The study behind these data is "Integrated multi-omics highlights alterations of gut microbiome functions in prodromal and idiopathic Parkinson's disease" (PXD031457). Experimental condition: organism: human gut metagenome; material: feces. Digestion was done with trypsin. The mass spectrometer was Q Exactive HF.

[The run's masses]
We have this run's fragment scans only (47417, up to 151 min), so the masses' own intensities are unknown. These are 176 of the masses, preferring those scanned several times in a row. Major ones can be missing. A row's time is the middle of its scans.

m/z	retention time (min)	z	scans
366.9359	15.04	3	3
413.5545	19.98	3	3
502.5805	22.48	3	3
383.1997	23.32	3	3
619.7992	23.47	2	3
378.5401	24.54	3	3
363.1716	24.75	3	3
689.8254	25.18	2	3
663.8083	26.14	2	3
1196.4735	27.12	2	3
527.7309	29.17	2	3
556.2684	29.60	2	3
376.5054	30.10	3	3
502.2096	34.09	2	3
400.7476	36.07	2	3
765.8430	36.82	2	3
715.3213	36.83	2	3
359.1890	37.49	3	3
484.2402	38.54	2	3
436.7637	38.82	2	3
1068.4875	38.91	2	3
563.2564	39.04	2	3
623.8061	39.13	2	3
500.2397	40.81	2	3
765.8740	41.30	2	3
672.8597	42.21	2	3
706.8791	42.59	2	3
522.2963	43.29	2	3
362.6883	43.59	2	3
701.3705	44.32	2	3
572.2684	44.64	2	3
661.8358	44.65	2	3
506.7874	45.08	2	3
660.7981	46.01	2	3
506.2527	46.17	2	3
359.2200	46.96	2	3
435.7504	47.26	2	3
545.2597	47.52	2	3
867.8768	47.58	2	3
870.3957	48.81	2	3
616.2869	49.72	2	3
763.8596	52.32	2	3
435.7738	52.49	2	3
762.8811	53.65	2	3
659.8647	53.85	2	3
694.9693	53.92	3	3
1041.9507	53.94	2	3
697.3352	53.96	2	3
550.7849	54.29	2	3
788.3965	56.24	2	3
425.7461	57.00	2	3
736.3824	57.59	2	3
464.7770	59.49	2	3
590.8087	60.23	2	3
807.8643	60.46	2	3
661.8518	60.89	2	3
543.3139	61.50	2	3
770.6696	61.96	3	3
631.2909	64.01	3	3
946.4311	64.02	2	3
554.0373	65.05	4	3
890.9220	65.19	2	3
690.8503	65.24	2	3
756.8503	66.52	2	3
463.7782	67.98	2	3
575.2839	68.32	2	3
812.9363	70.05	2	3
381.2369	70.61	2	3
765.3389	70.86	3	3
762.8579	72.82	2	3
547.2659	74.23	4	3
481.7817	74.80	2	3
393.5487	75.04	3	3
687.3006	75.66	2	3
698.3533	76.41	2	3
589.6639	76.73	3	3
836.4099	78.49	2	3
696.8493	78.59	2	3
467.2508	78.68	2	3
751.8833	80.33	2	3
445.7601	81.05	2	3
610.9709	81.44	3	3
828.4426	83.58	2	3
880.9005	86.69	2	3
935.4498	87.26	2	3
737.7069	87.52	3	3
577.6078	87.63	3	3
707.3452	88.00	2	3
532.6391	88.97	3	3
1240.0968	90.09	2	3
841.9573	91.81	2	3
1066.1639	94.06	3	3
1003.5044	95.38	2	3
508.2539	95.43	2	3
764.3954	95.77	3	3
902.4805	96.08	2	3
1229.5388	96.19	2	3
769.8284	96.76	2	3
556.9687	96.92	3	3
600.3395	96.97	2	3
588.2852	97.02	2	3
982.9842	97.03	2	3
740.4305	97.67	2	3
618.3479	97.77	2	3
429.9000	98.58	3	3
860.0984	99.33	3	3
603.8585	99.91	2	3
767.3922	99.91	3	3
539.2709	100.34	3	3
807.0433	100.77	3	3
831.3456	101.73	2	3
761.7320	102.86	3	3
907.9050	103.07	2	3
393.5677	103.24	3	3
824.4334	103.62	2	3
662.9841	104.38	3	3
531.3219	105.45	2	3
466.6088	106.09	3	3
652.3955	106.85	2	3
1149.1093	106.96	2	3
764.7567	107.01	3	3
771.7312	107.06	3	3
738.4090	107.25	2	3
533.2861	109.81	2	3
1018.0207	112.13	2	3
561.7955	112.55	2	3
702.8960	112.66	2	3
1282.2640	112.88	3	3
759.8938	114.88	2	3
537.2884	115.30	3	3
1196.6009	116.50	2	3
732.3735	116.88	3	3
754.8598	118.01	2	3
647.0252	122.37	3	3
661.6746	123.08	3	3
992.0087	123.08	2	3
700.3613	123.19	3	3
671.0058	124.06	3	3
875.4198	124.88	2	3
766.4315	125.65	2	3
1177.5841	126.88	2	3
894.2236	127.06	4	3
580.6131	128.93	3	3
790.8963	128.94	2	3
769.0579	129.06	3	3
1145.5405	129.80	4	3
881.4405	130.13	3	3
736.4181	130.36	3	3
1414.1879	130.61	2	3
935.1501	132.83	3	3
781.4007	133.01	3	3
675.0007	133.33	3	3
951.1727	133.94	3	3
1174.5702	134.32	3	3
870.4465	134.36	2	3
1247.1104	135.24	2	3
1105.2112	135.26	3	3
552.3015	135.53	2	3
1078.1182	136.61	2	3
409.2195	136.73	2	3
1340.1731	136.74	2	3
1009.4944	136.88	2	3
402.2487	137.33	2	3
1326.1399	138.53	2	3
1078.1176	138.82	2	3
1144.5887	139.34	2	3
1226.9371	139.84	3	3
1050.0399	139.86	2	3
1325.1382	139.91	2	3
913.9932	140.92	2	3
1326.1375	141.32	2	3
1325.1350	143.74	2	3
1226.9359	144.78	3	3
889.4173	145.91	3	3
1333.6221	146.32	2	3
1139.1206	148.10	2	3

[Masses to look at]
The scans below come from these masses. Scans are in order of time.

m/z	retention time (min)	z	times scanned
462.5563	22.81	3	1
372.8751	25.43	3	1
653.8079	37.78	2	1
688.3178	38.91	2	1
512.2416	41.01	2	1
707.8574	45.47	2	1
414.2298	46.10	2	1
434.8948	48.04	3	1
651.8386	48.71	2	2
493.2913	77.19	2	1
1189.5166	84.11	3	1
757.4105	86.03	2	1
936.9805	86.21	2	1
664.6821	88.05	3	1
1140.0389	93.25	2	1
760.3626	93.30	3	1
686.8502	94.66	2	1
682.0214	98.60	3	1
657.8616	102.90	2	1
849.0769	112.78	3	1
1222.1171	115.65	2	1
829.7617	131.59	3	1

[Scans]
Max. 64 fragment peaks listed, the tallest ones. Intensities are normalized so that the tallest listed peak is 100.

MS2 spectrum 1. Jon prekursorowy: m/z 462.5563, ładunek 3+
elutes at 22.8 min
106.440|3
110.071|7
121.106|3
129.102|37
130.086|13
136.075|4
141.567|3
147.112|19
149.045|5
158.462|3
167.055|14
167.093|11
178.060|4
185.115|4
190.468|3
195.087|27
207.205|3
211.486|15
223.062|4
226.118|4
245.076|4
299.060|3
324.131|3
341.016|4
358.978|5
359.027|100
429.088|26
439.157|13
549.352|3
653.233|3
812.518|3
Match: unidentified

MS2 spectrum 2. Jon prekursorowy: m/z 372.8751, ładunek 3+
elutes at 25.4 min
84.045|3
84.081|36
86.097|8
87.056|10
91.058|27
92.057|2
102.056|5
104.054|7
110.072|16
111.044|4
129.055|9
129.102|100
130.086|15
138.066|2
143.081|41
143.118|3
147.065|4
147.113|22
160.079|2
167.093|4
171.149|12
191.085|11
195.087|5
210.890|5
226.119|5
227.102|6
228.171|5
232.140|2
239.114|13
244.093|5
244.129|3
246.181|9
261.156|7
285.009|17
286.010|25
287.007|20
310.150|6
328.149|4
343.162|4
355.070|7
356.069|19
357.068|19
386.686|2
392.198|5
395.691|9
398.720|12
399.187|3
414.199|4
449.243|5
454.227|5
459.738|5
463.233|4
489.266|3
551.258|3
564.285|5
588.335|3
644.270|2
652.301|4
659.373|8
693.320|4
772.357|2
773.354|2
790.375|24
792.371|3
Match: VVKPETAMNK
Est. probability: 0.99
Alternative assignments: n/a
Peak annotations: 129.102 y1-18 | 84.081 K-17 immonium | 790.375 y7 | 147.113 y1 | 130.086 y1-17 | 171.149 a2 | 87.056 N immonium | 395.691 y7^2+ | 261.156 y2 | 104.054 M immonium | 392.198 y3 | 564.285 y5 | 102.056 E immonium | 459.738 y8^2+ | 463.233 y4 | 693.320 y6 | 84.045 E-18 immonium | 244.129 y2-17 | 773.354 y7-17 | 386.686 y7-18^2+

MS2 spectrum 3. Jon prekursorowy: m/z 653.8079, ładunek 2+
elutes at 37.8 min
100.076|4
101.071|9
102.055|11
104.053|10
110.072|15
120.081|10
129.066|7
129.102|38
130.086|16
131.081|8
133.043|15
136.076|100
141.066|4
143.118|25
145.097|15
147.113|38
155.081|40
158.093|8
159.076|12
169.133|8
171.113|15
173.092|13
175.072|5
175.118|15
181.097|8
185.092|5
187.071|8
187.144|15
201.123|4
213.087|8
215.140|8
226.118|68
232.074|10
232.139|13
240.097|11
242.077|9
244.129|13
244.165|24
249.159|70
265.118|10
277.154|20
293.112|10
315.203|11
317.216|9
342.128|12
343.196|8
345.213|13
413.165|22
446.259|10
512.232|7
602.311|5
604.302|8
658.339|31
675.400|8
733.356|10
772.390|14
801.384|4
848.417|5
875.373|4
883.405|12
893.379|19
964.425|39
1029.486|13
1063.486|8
Match: ATAVAC[+57.0215]MQETPK
Est. probability: 0.99
Alternative assignments: n/a
Peak annotations: 226.118 b3-18 | 155.081 b2-18 | 964.425 y8 | 147.113 y1 | 129.102 y1-18 | 244.165 y2 | 893.379 y7 | 130.086 y1-17 | 145.097 a2 | 133.043 C(cam) immonium | 244.129 b3 | 173.092 b2 | 345.213 y3 | 315.203 a4 | 102.055 E immonium | 104.053 M immonium | 733.356 y6 | 101.071 Q immonium | 1063.486 y9 | 343.196 b4 | 602.311 y5 | 875.373 y7-18

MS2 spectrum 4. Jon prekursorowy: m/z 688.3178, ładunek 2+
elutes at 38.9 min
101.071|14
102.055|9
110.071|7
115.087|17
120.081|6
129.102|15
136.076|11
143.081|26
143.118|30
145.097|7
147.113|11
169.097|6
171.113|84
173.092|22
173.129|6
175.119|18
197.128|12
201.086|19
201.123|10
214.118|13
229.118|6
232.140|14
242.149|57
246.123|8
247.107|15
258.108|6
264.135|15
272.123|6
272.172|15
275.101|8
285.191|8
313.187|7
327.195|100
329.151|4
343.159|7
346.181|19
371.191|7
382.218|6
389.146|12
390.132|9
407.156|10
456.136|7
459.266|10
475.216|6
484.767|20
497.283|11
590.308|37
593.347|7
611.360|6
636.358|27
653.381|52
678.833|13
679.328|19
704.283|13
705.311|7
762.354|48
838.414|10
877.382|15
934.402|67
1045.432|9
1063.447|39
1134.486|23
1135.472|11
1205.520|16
Match: VAAAEGDGDMINGR
Est. probability: 0.99
Alternative assignments: n/a
Peak annotations: 171.113 b2 | 934.402 y9 | 242.149 b3 | 762.354 y7 | 1063.447 y10 | 590.308 y5 | 143.118 a2 | 143.081 internal-AA | 1134.486 y11 | 173.092 internal-AE-28 | 346.181 y3 | 201.086 internal-AE | 175.119 y1 | 115.087 internal-AA-28 | 1205.520 y12 | 877.382 y8 | 232.140 y2 | 214.118 internal-AAA | 459.266 y4 | 102.055 E immonium | 1045.432 y10-18 | 285.191 a4 | 313.187 b4 | 343.159 internal-AAAE | 258.108 internal-AEG | 272.123 internal-AAE

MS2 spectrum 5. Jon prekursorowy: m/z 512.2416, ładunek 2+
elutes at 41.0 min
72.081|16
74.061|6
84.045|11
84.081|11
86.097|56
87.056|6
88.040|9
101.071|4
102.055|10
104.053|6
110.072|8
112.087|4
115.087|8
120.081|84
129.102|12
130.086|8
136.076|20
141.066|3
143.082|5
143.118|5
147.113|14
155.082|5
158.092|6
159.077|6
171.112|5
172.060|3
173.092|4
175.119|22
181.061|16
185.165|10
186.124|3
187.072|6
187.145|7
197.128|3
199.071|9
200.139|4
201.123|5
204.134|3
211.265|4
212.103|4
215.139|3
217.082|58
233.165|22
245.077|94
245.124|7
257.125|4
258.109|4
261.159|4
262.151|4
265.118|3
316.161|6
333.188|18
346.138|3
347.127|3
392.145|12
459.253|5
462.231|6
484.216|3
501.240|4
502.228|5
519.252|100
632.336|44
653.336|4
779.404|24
Match: DEFIGEASR
Est. probability: 0.99
Alternative assignments: n/a
Peak annotations: 519.252 y5 | 245.077 b2 | 120.081 F immonium | 217.082 a2 | 86.097 L/I immonium | 632.336 y6 | 779.404 y7 | 175.119 y1 | 233.165 internal-FI-28 | 333.188 y3 | 392.145 b3 | 84.045 E-18 immonium | 102.055 E immonium | 88.040 a1 | 245.124 y2-17 | 462.231 y4 | 158.092 y1-17 | 187.072 internal-GE | 159.077 internal-AS | 316.161 y3-17 | 502.228 y5-17 | 143.118 internal-IG-28 | 171.112 internal-IG | 258.109 internal-GEA | 501.240 y5-18 | 261.159 internal-FI | 262.151 y2 | 112.087 R-17 immonium | 141.066 internal-AS-18

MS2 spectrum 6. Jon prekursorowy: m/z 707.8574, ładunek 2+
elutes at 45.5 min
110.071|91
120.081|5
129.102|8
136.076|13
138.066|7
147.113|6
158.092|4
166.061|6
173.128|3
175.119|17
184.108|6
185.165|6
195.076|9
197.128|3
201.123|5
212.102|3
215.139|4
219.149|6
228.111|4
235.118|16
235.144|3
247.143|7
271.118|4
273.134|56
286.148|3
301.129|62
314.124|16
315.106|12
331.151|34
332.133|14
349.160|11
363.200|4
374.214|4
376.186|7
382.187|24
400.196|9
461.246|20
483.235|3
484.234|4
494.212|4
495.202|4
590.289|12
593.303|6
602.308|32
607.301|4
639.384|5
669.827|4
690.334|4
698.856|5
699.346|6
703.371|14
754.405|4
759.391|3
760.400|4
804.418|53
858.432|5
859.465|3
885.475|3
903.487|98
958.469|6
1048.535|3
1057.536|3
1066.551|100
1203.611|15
Match: NPHYVTLESAGAR
Est. probability: 0.99
Alternative assignments: n/a
Peak annotations: 1066.551 y10 | 903.487 y9 | 110.071 H immonium | 301.129 internal-HY | 273.134 internal-HY-28 | 804.418 y8 | 331.151 b3-18 | 602.308 y11^2+ | 461.246 y5 | 175.119 y1 | 235.118 internal-PH | 1203.611 y11 | 332.133 b3-17 | 703.371 y7 | 136.076 Y immonium | 590.289 y6 | 349.160 b3 | 400.196 internal-HYV | 195.076 b2-17 | 184.108 a2 | 593.303 y11-18^2+ | 699.346 precursor-17^2+ | 698.856 precursor-18^2+ | 201.123 internal-VT | 215.139 internal-TL | 374.214 y4 | 495.202 b4-17 | 158.092 y1-17 | 494.212 b4-18 | 286.148 y3-17 | 885.475 y9-18 | 212.102 b2 | 1048.535 y10-18 | 173.128 internal-VT-28 | 197.128 internal-TL-18

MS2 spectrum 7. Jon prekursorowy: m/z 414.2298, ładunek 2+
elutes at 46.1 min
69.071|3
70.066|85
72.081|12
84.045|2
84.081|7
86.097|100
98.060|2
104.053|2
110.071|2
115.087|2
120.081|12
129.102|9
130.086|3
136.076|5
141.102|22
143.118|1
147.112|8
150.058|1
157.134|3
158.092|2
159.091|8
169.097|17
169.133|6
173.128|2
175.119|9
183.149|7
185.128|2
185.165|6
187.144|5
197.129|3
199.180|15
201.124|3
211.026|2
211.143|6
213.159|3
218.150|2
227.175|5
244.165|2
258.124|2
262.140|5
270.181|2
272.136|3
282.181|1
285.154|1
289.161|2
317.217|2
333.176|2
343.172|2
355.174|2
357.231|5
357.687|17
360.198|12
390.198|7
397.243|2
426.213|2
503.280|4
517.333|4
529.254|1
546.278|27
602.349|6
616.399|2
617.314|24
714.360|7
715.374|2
Match: IPAWANR
Est. probability: 0.95
Alternative assignments: n/a
Peak annotations: 86.097 L/I immonium | 70.066 P immonium | 546.278 y4 | 617.314 y5 | 141.102 internal-PA-28 | 169.097 internal-PA | 357.687 y6^2+ | 360.198 y3 | 175.119 y1 | 159.091 W immonium | 183.149 a2 | 211.143 b2 | 272.136 y2-17 | 158.092 y1-17 | 258.124 internal-AW | 343.172 y3-17 | 355.174 internal-PAW | 289.161 y2 | 426.213 internal-PAWA | 282.181 b3 | 529.254 y4-17

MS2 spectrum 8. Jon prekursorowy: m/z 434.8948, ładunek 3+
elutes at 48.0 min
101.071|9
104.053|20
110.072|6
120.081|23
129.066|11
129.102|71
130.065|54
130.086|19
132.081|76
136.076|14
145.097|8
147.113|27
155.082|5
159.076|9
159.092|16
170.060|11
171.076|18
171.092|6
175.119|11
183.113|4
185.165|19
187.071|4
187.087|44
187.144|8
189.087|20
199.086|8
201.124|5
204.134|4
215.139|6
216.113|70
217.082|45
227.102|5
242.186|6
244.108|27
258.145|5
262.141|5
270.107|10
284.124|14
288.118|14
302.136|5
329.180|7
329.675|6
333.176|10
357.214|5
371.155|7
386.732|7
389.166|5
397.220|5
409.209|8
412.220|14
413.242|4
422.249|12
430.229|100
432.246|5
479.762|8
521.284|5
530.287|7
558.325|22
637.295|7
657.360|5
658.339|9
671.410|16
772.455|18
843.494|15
Match: GWTDATLKPGEK
Est. probability: 0.99
Alternative assignments: n/a
Peak annotations: 430.229 y4 | 129.102 y1-18 | 216.113 a2 | 147.113 y1 | 244.108 b2 | 558.325 y5 | 130.086 y1-17 | 772.455 y7 | 671.410 y6 | 159.092 W immonium | 843.494 y8 | 288.118 internal-TDA | 412.220 y4-18 | 284.124 internal-PGE | 422.249 y8^2+ | 270.107 internal-TDA-18 | 333.176 y3 | 479.762 y9^2+ | 530.287 y10^2+ | 386.732 y7^2+ | 389.166 internal-TDAT | 258.145 y2-18 | 521.284 y10-18^2+ | 413.242 y8-18^2+

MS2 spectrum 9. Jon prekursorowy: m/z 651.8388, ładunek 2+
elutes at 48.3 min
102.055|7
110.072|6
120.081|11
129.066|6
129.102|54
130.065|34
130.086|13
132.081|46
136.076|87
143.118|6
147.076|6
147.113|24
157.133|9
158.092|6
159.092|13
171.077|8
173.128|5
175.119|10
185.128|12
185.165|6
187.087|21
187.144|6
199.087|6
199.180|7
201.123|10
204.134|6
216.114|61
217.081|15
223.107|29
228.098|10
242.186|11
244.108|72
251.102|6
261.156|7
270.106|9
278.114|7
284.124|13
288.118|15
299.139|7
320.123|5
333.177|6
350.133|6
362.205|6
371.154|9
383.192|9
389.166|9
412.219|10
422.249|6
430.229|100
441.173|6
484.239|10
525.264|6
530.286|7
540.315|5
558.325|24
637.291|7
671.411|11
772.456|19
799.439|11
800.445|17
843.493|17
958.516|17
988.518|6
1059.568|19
The same neutral mass as scan 8, at another charge and at about the same time. Shared peaks include that scan's y3, y4, y5, y6, y7, y8, y8^2+ and y10^2+.
Match: GWTDATLKPGEK
Est. probability: 0.99
Alternative assignments: n/a
Peak annotations: 430.229 y4 | 244.108 b2 | 216.114 a2 | 129.102 y1-18 | 147.113 y1 | 558.325 y5 | 1059.568 y10 | 772.456 y7 | 843.493 y8 | 958.516 y9 | 288.118 internal-TDA | 217.081 internal-TD | 284.124 internal-PGE | 159.092 W immonium | 130.086 y1-17 | 671.411 y6 | 242.186 internal-LK | 412.219 y4-18 | 389.166 internal-TDAT | 270.106 internal-TDA-18 | 102.055 E immonium | 530.286 y10^2+ | 333.177 y3 | 422.249 y8^2+ | 540.315 y5-18

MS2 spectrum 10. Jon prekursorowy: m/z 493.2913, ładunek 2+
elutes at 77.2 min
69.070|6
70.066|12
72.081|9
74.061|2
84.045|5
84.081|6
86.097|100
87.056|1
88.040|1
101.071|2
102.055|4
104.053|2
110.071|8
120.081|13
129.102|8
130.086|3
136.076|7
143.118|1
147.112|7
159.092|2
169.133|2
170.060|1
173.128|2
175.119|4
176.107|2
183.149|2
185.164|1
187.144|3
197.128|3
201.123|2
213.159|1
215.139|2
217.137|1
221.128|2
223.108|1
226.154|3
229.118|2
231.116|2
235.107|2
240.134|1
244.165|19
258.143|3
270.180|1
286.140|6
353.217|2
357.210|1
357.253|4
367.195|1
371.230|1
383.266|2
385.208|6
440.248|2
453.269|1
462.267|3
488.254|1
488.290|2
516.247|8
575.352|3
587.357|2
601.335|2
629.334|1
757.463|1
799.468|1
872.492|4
Match: IN[+0.9840]GLVMLPK
Est. probability: 0.99
Alternative assignments: n/a
Peak annotations: 86.097 L/I immonium | 244.165 y2 | 70.066 P immonium | 72.081 V immonium | 129.102 y1-18 | 147.112 y1 | 84.081 K-17 immonium | 385.208 internal-N[+0.9840]GLV | 286.140 b3 | 872.492 y8 | 357.253 y3 | 130.086 y1-17 | 226.154 y2-18 | 258.143 a3 | 104.053 M immonium | 231.116 internal-VM | 587.357 y5 | 229.118 b2 | 488.290 y4 | 201.123 a2 | 601.335 a6 | 185.164 internal-LV-28 | 270.180 internal-GLV | 629.334 b6 | 757.463 y7 | 213.159 internal-LV

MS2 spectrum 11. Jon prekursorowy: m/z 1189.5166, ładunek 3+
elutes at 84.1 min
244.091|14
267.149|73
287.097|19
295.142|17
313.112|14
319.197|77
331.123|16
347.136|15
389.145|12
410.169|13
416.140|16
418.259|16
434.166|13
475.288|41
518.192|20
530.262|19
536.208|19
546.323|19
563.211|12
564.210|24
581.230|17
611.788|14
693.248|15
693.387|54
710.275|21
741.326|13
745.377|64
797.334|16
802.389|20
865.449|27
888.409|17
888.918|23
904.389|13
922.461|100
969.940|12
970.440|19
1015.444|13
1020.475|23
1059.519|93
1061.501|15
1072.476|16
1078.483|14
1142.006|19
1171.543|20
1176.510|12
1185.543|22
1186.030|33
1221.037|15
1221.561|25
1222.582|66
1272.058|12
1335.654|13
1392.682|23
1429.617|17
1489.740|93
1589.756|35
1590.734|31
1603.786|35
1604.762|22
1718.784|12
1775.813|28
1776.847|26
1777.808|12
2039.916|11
Match: FFDGNESNNTASGADTYGDNPGLYHGGDFAGVTAK
Est. probability: 0.99
Alternative assignments: n/a
Peak annotations: 922.461 y10 | 1059.519 y11 | 1489.740 y15 | 319.197 y3 | 267.149 a2 | 1222.582 y12 | 745.377 y15^2+ | 693.387 y7 | 475.288 y5 | 1603.786 y16 | 1775.813 y18 | 865.449 y9 | 564.210 b5-17 | 888.918 y18^2+ iso1 | 1020.475 y20^2+ | 1392.682 y14 | 1185.543 y24^2+ | 710.275 b6 | 802.389 y16^2+ | 1142.006 y23^2+ | 530.262 y11^2+ | 970.440 y19^2+ iso1 | 287.097 internal-DGN | 546.323 y6 | 295.142 b2 | 581.230 b5 | 888.409 y18^2+ | 331.123 internal-NES | 416.140 internal-DGNE | 418.259 y4 | 1221.037 y25^2+ | 693.248 b6-17 | 611.788 y12^2+ | 313.112 internal-NES-18 | 244.091 internal-NE | 410.169 b3 | 1335.654 y13 | 434.166 internal-FDGN | 969.940 y19^2+ | 1176.510 y24-18^2+ | 1718.784 y17 | 563.211 b5-18 | 2039.916 y20

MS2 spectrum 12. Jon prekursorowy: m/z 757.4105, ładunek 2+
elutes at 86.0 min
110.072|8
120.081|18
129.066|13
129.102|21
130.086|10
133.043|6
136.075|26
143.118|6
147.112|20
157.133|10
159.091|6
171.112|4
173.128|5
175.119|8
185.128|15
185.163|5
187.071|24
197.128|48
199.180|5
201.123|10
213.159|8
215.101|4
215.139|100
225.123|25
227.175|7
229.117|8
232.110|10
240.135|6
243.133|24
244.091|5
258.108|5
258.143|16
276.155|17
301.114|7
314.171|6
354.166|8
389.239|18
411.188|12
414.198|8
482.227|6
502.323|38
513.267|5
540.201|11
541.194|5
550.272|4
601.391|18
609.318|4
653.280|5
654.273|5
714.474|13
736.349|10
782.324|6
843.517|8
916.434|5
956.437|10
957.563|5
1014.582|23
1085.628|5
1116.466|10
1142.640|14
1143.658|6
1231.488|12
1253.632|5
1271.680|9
Match: EIEGAGNELVLLEK
Est. probability: 0.99
Alternative assignments: n/a
Peak annotations: 215.139 a2 | 502.323 y4 | 225.123 b2-18 | 243.133 b2 | 187.071 internal-EG | 1014.582 y9 | 129.102 y1-18 | 147.112 y1 | 389.239 y3 | 601.391 y5 | 276.155 y2 | 258.143 y2-18 | 1142.640 y11 | 129.066 internal-GA | 714.474 y6 | 411.188 b4-18 | 130.086 y1-17 | 1271.680 y12 | 354.166 b3-18 | 213.159 internal-LV | 843.517 y7 | 414.198 internal-GNEL | 227.175 internal-LL | 301.114 internal-GNE | 482.227 b5-18 | 782.324 b8-18 | 244.091 internal-NE | 258.108 internal-EGA | 199.180 internal-LL-28 | 957.563 y8 | 185.163 internal-LV-28 | 654.273 b7-17 | 1085.628 y10

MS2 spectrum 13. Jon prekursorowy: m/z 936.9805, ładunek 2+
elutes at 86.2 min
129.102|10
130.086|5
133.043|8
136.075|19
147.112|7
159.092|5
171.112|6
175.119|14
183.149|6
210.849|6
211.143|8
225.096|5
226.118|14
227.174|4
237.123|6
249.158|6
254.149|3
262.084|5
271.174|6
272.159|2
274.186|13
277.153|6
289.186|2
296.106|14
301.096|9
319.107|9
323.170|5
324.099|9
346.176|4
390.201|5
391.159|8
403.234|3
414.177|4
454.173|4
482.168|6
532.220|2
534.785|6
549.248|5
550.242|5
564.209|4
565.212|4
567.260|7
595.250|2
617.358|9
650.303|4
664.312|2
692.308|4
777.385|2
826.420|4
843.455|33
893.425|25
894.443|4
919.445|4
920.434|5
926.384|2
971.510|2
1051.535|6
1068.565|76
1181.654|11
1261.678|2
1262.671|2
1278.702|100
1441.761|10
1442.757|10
Match: IGTC[+57.0215]YPLPQPETIEVR
Est. probability: 0.99
Alternative assignments: n/a
Peak annotations: 1278.702 y11 | 1068.565 y9 | 843.455 y7 | 136.075 Y immonium | 226.118 internal-PQ | 296.106 internal-C[+57.0215]Y-28 | 175.119 y1 | 274.186 y2 | 1181.654 y10 | 1442.757 y12 iso1 | 1441.761 y12 | 319.107 internal-GTC[+57.0215] | 301.096 internal-GTC[+57.0215]-18 | 324.099 internal-C[+57.0215]Y | 617.358 y5 | 133.043 C(cam) immonium | 211.143 internal-PL | 567.260 a5 | 534.785 y9^2+ | 1051.535 y9-17 | 183.149 internal-PL-28 | 171.112 b2 | 482.168 internal-GTC[+57.0215]Y | 323.170 internal-PQP | 262.084 internal-TC[+57.0215] | 414.177 b4-18 | 692.308 b6 | 826.420 y7-17 | 254.149 b3-18 | 1262.671 y11-17 iso1 | 1261.678 y11-17 | 664.312 a6 | 595.250 b5 | 971.510 y8 | 272.159 b3

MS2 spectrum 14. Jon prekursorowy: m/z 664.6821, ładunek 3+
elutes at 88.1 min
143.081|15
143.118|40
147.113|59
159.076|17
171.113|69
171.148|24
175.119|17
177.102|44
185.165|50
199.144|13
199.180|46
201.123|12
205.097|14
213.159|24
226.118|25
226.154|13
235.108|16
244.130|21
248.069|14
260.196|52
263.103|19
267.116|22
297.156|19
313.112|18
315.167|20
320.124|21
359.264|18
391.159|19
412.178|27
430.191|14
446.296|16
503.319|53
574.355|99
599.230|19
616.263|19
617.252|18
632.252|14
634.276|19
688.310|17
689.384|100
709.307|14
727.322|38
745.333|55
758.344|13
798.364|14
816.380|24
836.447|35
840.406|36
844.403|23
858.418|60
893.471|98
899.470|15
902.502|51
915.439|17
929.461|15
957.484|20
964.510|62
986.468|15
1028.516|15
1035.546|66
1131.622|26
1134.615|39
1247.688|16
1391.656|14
Match: unknown

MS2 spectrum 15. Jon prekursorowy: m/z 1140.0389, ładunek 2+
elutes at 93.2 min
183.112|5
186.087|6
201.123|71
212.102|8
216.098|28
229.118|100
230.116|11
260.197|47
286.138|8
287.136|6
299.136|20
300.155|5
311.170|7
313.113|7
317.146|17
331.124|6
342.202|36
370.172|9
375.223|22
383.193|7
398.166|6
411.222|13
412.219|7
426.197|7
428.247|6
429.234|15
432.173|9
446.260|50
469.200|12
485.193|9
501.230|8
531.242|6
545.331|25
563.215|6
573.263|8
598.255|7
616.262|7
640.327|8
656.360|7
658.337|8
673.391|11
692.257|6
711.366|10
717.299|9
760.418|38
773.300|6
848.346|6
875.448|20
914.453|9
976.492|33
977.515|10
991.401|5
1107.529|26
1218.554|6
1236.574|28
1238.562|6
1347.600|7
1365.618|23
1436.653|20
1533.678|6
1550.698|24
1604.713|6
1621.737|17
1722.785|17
Match: DLLSQTANAEEMTDSQVADIK
Est. probability: 0.99
Alternative assignments: n/a
Peak annotations: 229.118 b2 | 201.123 a2 | 446.260 y4 | 260.197 y2 | 760.418 y7 | 342.202 b3 | 976.492 y9 | 1236.574 y11 | 216.098 internal-SQ | 1107.529 y10 | 545.331 y5 | 1550.698 y14 | 1365.618 y12 | 375.223 y3 | 1436.653 y13 | 299.136 internal-SQT-18 | 875.448 y8 | 1621.737 y15 | 1722.785 y16 | 317.146 internal-SQT | 429.234 b4 | 411.222 b4-18 | 673.391 y6 | 711.366 b7-18 | 914.453 b9 | 432.173 internal-TDSQ | 658.337 b6 | 286.138 internal-VAD | 640.327 b6-18 | 1347.600 y12-18 | 313.113 internal-DSQ-18 | 656.360 y6-17 | 186.087 internal-AN | 331.124 internal-DSQ | 287.136 internal-TAN | 1604.713 y15-17 | 1533.678 y14-17 | 1218.554 y11-18 | 428.247 y4-18 | 300.155 internal-ADI

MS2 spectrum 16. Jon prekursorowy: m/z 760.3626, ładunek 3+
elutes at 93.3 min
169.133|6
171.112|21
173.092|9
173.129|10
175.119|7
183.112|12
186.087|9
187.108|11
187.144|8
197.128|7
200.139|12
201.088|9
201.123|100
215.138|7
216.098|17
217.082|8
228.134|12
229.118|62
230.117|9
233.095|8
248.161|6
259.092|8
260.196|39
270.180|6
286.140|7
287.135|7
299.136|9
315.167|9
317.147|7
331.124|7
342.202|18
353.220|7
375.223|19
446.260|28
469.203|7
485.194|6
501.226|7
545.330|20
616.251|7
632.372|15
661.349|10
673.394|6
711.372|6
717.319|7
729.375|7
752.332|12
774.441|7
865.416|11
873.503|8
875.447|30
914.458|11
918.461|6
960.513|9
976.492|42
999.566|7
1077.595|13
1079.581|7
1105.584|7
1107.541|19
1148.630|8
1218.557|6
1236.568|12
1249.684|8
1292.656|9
Same neutral mass as scan 15, at another charge and at about the same time. The peaks in common include that scan's y3, y4, y5, y6, y8, y9, y10 and y11.
Match: DLLSQTANAEEMTDSQVADIK
Est. probability: 0.99
Alternative assignments: n/a
Peak annotations: 201.123 a2 | 229.118 b2 | 976.492 y9 | 260.196 y2 | 875.447 y8 | 446.260 y4 | 171.112 internal-VA | 545.330 y5 | 1107.541 y10 | 375.223 y3 | 342.202 b3 | 216.098 internal-SQ | 1236.568 y11 | 200.139 internal-QV-28 | 228.134 internal-QV | 914.458 b9 | 186.087 internal-AN | 173.092 internal-TA | 201.088 internal-AE | 299.136 internal-SQT-18 | 315.167 internal-SQV | 233.095 internal-MT | 217.082 internal-TD | 259.092 internal-EE | 331.124 internal-DSQ | 286.140 internal-VAD | 317.147 internal-SQT | 287.135 internal-TAN | 729.375 b7 | 673.394 y6 | 711.372 b7-18 | 1218.557 y11-18

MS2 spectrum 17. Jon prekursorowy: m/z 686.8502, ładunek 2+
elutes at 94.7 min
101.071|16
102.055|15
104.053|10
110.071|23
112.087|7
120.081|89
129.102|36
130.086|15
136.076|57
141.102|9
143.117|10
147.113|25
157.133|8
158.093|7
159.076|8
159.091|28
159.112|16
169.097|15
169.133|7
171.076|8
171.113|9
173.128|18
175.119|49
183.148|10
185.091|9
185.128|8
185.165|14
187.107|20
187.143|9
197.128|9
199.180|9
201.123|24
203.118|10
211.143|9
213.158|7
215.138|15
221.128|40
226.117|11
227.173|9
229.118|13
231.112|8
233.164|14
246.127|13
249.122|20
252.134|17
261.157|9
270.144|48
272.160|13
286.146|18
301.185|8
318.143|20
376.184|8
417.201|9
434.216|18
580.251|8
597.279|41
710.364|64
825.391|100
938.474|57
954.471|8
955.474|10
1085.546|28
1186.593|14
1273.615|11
Match: VSTFIDIYMQR
Est. probability: 0.99
Alternative assignments: n/a
Peak annotations: 825.391 y6 | 120.081 F immonium | 710.364 y5 | 938.474 y7 | 136.076 Y immonium | 175.119 y1 | 270.144 b3-18 | 597.279 y4 | 221.128 internal-TF-28 | 1085.546 y8 | 201.123 internal-ID-28 | 187.107 b2 | 249.122 internal-TF | 434.216 y3 | 101.071 Q immonium | 159.112 a2 | 169.097 b2-18 | 1186.593 y9 | 229.118 internal-ID | 1273.615 y10 | 104.053 M immonium | 231.112 internal-TF-18 | 580.251 y4-17 | 376.184 internal-FID | 158.093 y1-17 | 112.087 R-17 immonium

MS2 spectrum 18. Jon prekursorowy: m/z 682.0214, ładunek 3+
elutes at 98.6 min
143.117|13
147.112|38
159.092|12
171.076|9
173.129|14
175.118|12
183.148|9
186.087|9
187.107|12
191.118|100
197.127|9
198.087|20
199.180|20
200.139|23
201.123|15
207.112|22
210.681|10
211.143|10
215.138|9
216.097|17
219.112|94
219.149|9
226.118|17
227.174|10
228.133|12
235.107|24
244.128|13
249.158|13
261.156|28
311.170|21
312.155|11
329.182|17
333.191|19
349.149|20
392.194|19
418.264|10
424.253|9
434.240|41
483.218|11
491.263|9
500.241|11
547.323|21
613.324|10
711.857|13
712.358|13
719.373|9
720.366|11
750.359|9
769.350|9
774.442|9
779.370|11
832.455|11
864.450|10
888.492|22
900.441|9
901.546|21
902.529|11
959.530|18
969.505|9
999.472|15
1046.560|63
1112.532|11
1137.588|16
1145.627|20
Match: QSLIYGIGDQHLDIVMNK
Est. probability: 0.99
Alternative assignments: n/a
Peak annotations: 147.112 y1 | 261.156 y2 | 311.170 b3-18 | 198.087 b2-18 | 392.194 y3 | 216.097 b2 | 329.182 b3 | 712.358 b13-18^2+ iso1 | 244.128 y2-17 | 711.857 b13-18^2+ | 228.133 internal-GIG | 720.366 y13^2+ | 312.155 b3-17 | 832.455 b8 | 424.253 b4-18 | 491.263 y4 | 719.373 y6

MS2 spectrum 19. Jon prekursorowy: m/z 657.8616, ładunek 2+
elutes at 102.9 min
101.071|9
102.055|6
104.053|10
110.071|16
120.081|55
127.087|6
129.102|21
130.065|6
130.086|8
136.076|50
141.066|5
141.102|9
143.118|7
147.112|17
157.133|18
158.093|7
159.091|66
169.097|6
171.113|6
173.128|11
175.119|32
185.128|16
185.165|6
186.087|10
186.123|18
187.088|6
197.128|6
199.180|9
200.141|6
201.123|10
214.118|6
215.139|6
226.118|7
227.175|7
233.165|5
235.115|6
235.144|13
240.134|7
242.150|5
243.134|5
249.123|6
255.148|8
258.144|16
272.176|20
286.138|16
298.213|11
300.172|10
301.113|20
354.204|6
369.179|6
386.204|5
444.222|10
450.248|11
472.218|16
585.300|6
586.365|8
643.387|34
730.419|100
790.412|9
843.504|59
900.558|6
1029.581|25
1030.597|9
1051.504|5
Match: N[+0.9840]GIWLSGGGALLR
Est. probability: 0.98
Alternative assignments: n/a
Peak annotations: 730.419 y8 | 159.091 W immonium | 843.504 y9 | 643.387 y7 | 175.119 y1 | 1029.581 y10 | 272.176 internal-IW-28 | 157.133 internal-AL-28 | 258.144 a3 | 185.128 internal-AL | 286.138 b3 | 472.218 b4 | 173.128 internal-LS-28 | 298.213 internal-ALL | 444.222 a4 | 186.087 internal-GGA | 300.172 internal-IW | 201.123 internal-LS | 199.180 internal-LL-28 | 586.365 y6 | 227.175 internal-LL | 143.118 internal-GI-28 | 158.093 y1-17 | 171.113 internal-GI | 585.300 b5 | 242.150 internal-GAL

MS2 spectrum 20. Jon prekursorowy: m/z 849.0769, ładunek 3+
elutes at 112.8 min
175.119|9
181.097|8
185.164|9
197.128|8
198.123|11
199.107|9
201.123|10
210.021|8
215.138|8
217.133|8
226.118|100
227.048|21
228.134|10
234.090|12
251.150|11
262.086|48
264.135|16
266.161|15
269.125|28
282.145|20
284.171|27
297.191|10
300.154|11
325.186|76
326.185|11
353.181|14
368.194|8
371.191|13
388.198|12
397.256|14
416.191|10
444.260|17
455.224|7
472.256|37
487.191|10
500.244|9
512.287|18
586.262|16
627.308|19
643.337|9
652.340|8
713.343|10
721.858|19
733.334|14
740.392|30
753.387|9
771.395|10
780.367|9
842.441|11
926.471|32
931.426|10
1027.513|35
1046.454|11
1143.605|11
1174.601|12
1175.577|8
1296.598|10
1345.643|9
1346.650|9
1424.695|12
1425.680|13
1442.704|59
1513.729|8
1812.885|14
Match: TC[+57.0215]PQVFPTTAPGNFTWLDDLHK
Est. probability: 0.99
Alternative assignments: n/a
Peak annotations: 226.118 internal-PQ | 325.186 internal-PQV | 1442.704 y12 | 262.086 b2 | 472.256 internal-PQVF | 1027.513 y8 | 926.471 y7 | 740.392 y6 | 269.125 internal-PGN | 284.171 y2 | 282.145 internal-PTT-18 | 627.308 y5 | 721.858 y12^2+ | 512.287 y4 | 586.262 b5 | 266.161 y2-18 | 397.256 y3 | 1812.885 y16 | 733.334 b6 | 371.191 internal-PTTA | 1425.680 y12-17 | 234.090 a2 | 1174.601 y9 | 1424.695 y12-18 | 198.123 internal-PQ-28 | 300.154 internal-PTT | 251.150 internal-LH | 228.134 internal-QV | 416.191 internal-PGNF | 487.191 b4 | 713.343 y12-17^2+ | 931.426 b8 | 199.107 internal-PT | 1346.650 y11 iso1 | 1345.643 y11 | 181.097 internal-PT-18 | 1513.729 y13 | 455.224 y7-17^2+

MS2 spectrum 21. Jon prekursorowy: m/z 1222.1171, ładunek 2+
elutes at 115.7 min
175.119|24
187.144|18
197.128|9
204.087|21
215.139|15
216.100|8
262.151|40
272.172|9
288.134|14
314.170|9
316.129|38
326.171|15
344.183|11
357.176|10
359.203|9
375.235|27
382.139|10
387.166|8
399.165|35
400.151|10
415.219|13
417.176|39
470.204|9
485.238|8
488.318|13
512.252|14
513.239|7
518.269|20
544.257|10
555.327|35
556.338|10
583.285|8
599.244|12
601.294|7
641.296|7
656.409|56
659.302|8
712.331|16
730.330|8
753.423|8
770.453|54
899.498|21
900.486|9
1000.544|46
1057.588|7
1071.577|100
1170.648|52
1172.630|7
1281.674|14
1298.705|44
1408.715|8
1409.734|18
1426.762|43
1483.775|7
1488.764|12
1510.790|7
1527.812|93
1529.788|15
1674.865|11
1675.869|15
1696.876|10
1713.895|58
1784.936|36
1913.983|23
Match: WETIEAWTQQVATENPALISR
Est. probability: 0.99
Alternative assignments: n/a
Peak annotations: 1071.577 y10 | 1527.812 y14 | 1713.895 y15 | 656.409 y6 | 770.453 y7 | 1170.648 y11 | 1000.544 y9 | 1298.705 y12 | 1426.762 y13 | 262.151 y2 | 417.176 b3 | 316.129 b2 | 1784.936 y16 | 399.165 b3-18 | 375.235 y3 | 175.119 y1 | 1913.983 y17 | 899.498 y8 | 1409.734 y13-17 | 187.144 internal-TI-28 | 712.331 b6-18 | 215.139 internal-TI | 326.171 internal-ETI-18 | 1281.674 y12-17 | 512.252 b4-18 | 288.134 a2 | 415.219 internal-TIEA | 488.318 y4 | 344.183 internal-ETI | 1696.876 y15-17 | 314.170 internal-IEA | 197.128 internal-TI-18 | 753.423 y7-17 | 659.302 b5 | 387.166 internal-EAW | 1510.790 y14-17 | 641.296 b5-18

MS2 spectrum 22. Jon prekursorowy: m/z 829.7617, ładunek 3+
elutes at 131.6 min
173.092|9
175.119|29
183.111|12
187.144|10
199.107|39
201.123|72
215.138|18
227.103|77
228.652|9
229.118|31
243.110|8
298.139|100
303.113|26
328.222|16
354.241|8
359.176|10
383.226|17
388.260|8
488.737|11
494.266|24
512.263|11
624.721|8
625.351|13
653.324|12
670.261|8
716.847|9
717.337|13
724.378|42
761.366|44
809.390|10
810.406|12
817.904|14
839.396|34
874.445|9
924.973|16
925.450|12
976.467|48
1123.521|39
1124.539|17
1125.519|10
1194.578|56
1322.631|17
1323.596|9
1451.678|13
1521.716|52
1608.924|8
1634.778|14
Match: VEPEALTLLAQQAFHDAAFM[+15.9949]LR
Est. probability: 0.80
Alternative assignments: VEPEALTLLAQQAFHDASFMLR, probability 0.10
The evidence is split between these peptides.
Peak annotations (best match): 298.139 internal-PEA | 227.103 internal-EP | 201.123 a2 | 1194.578 y10 | 1521.716 y13 | 976.467 y8 | 761.366 y13^2+ | 724.378 y6 | 1123.521 y9 | 199.107 internal-EP-28 | 839.396 y7 | 229.118 b2 | 175.119 y1 | 215.138 internal-LT | 1322.631 y11 | 924.973 y16^2+ | 328.222 internal-LTL | 817.904 y14^2+ | 717.337 y12-17^2+ | 625.351 internal-PEALTL | 488.737 y8^2+ | 187.144 internal-LT-28 | 809.390 y14-17^2+ | 874.445 y15^2+ | 716.847 y12-18^2+

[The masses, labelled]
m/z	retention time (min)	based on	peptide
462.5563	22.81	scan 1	unassigned
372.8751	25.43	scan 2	VVKPETAMNK
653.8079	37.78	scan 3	ATAVAC[+57.0215]MQETPK
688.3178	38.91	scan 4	VAAAEGDGDMINGR
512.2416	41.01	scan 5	DEFIGEASR
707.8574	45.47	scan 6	NPHYVTLESAGAR
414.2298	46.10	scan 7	IPAWANR
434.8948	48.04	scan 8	GWTDATLKPGEK
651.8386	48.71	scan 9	GWTDATLKPGEK
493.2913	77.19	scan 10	IN[+0.9840]GLVMLPK
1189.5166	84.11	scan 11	FFDGNESNNTASGADTYGDNPGLYHGGDFAGVTAK
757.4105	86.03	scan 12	EIEGAGNELVLLEK
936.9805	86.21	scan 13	IGTC[+57.0215]YPLPQPETIEVR
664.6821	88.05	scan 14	unassigned
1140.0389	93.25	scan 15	DLLSQTANAEEMTDSQVADIK
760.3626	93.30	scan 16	DLLSQTANAEEMTDSQVADIK
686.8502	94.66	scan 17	VSTFIDIYMQR
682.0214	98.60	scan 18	QSLIYGIGDQHLDIVMNK
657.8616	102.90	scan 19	N[+0.9840]GIWLSGGGALLR
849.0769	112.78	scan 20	TC[+57.0215]PQVFPTTAPGNFTWLDDLHK
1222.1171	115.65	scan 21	WETIEAWTQQVATENPALISR
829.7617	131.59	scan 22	VEPEALTLLAQQAFHDAAFM[+15.9949]LR (uncertain)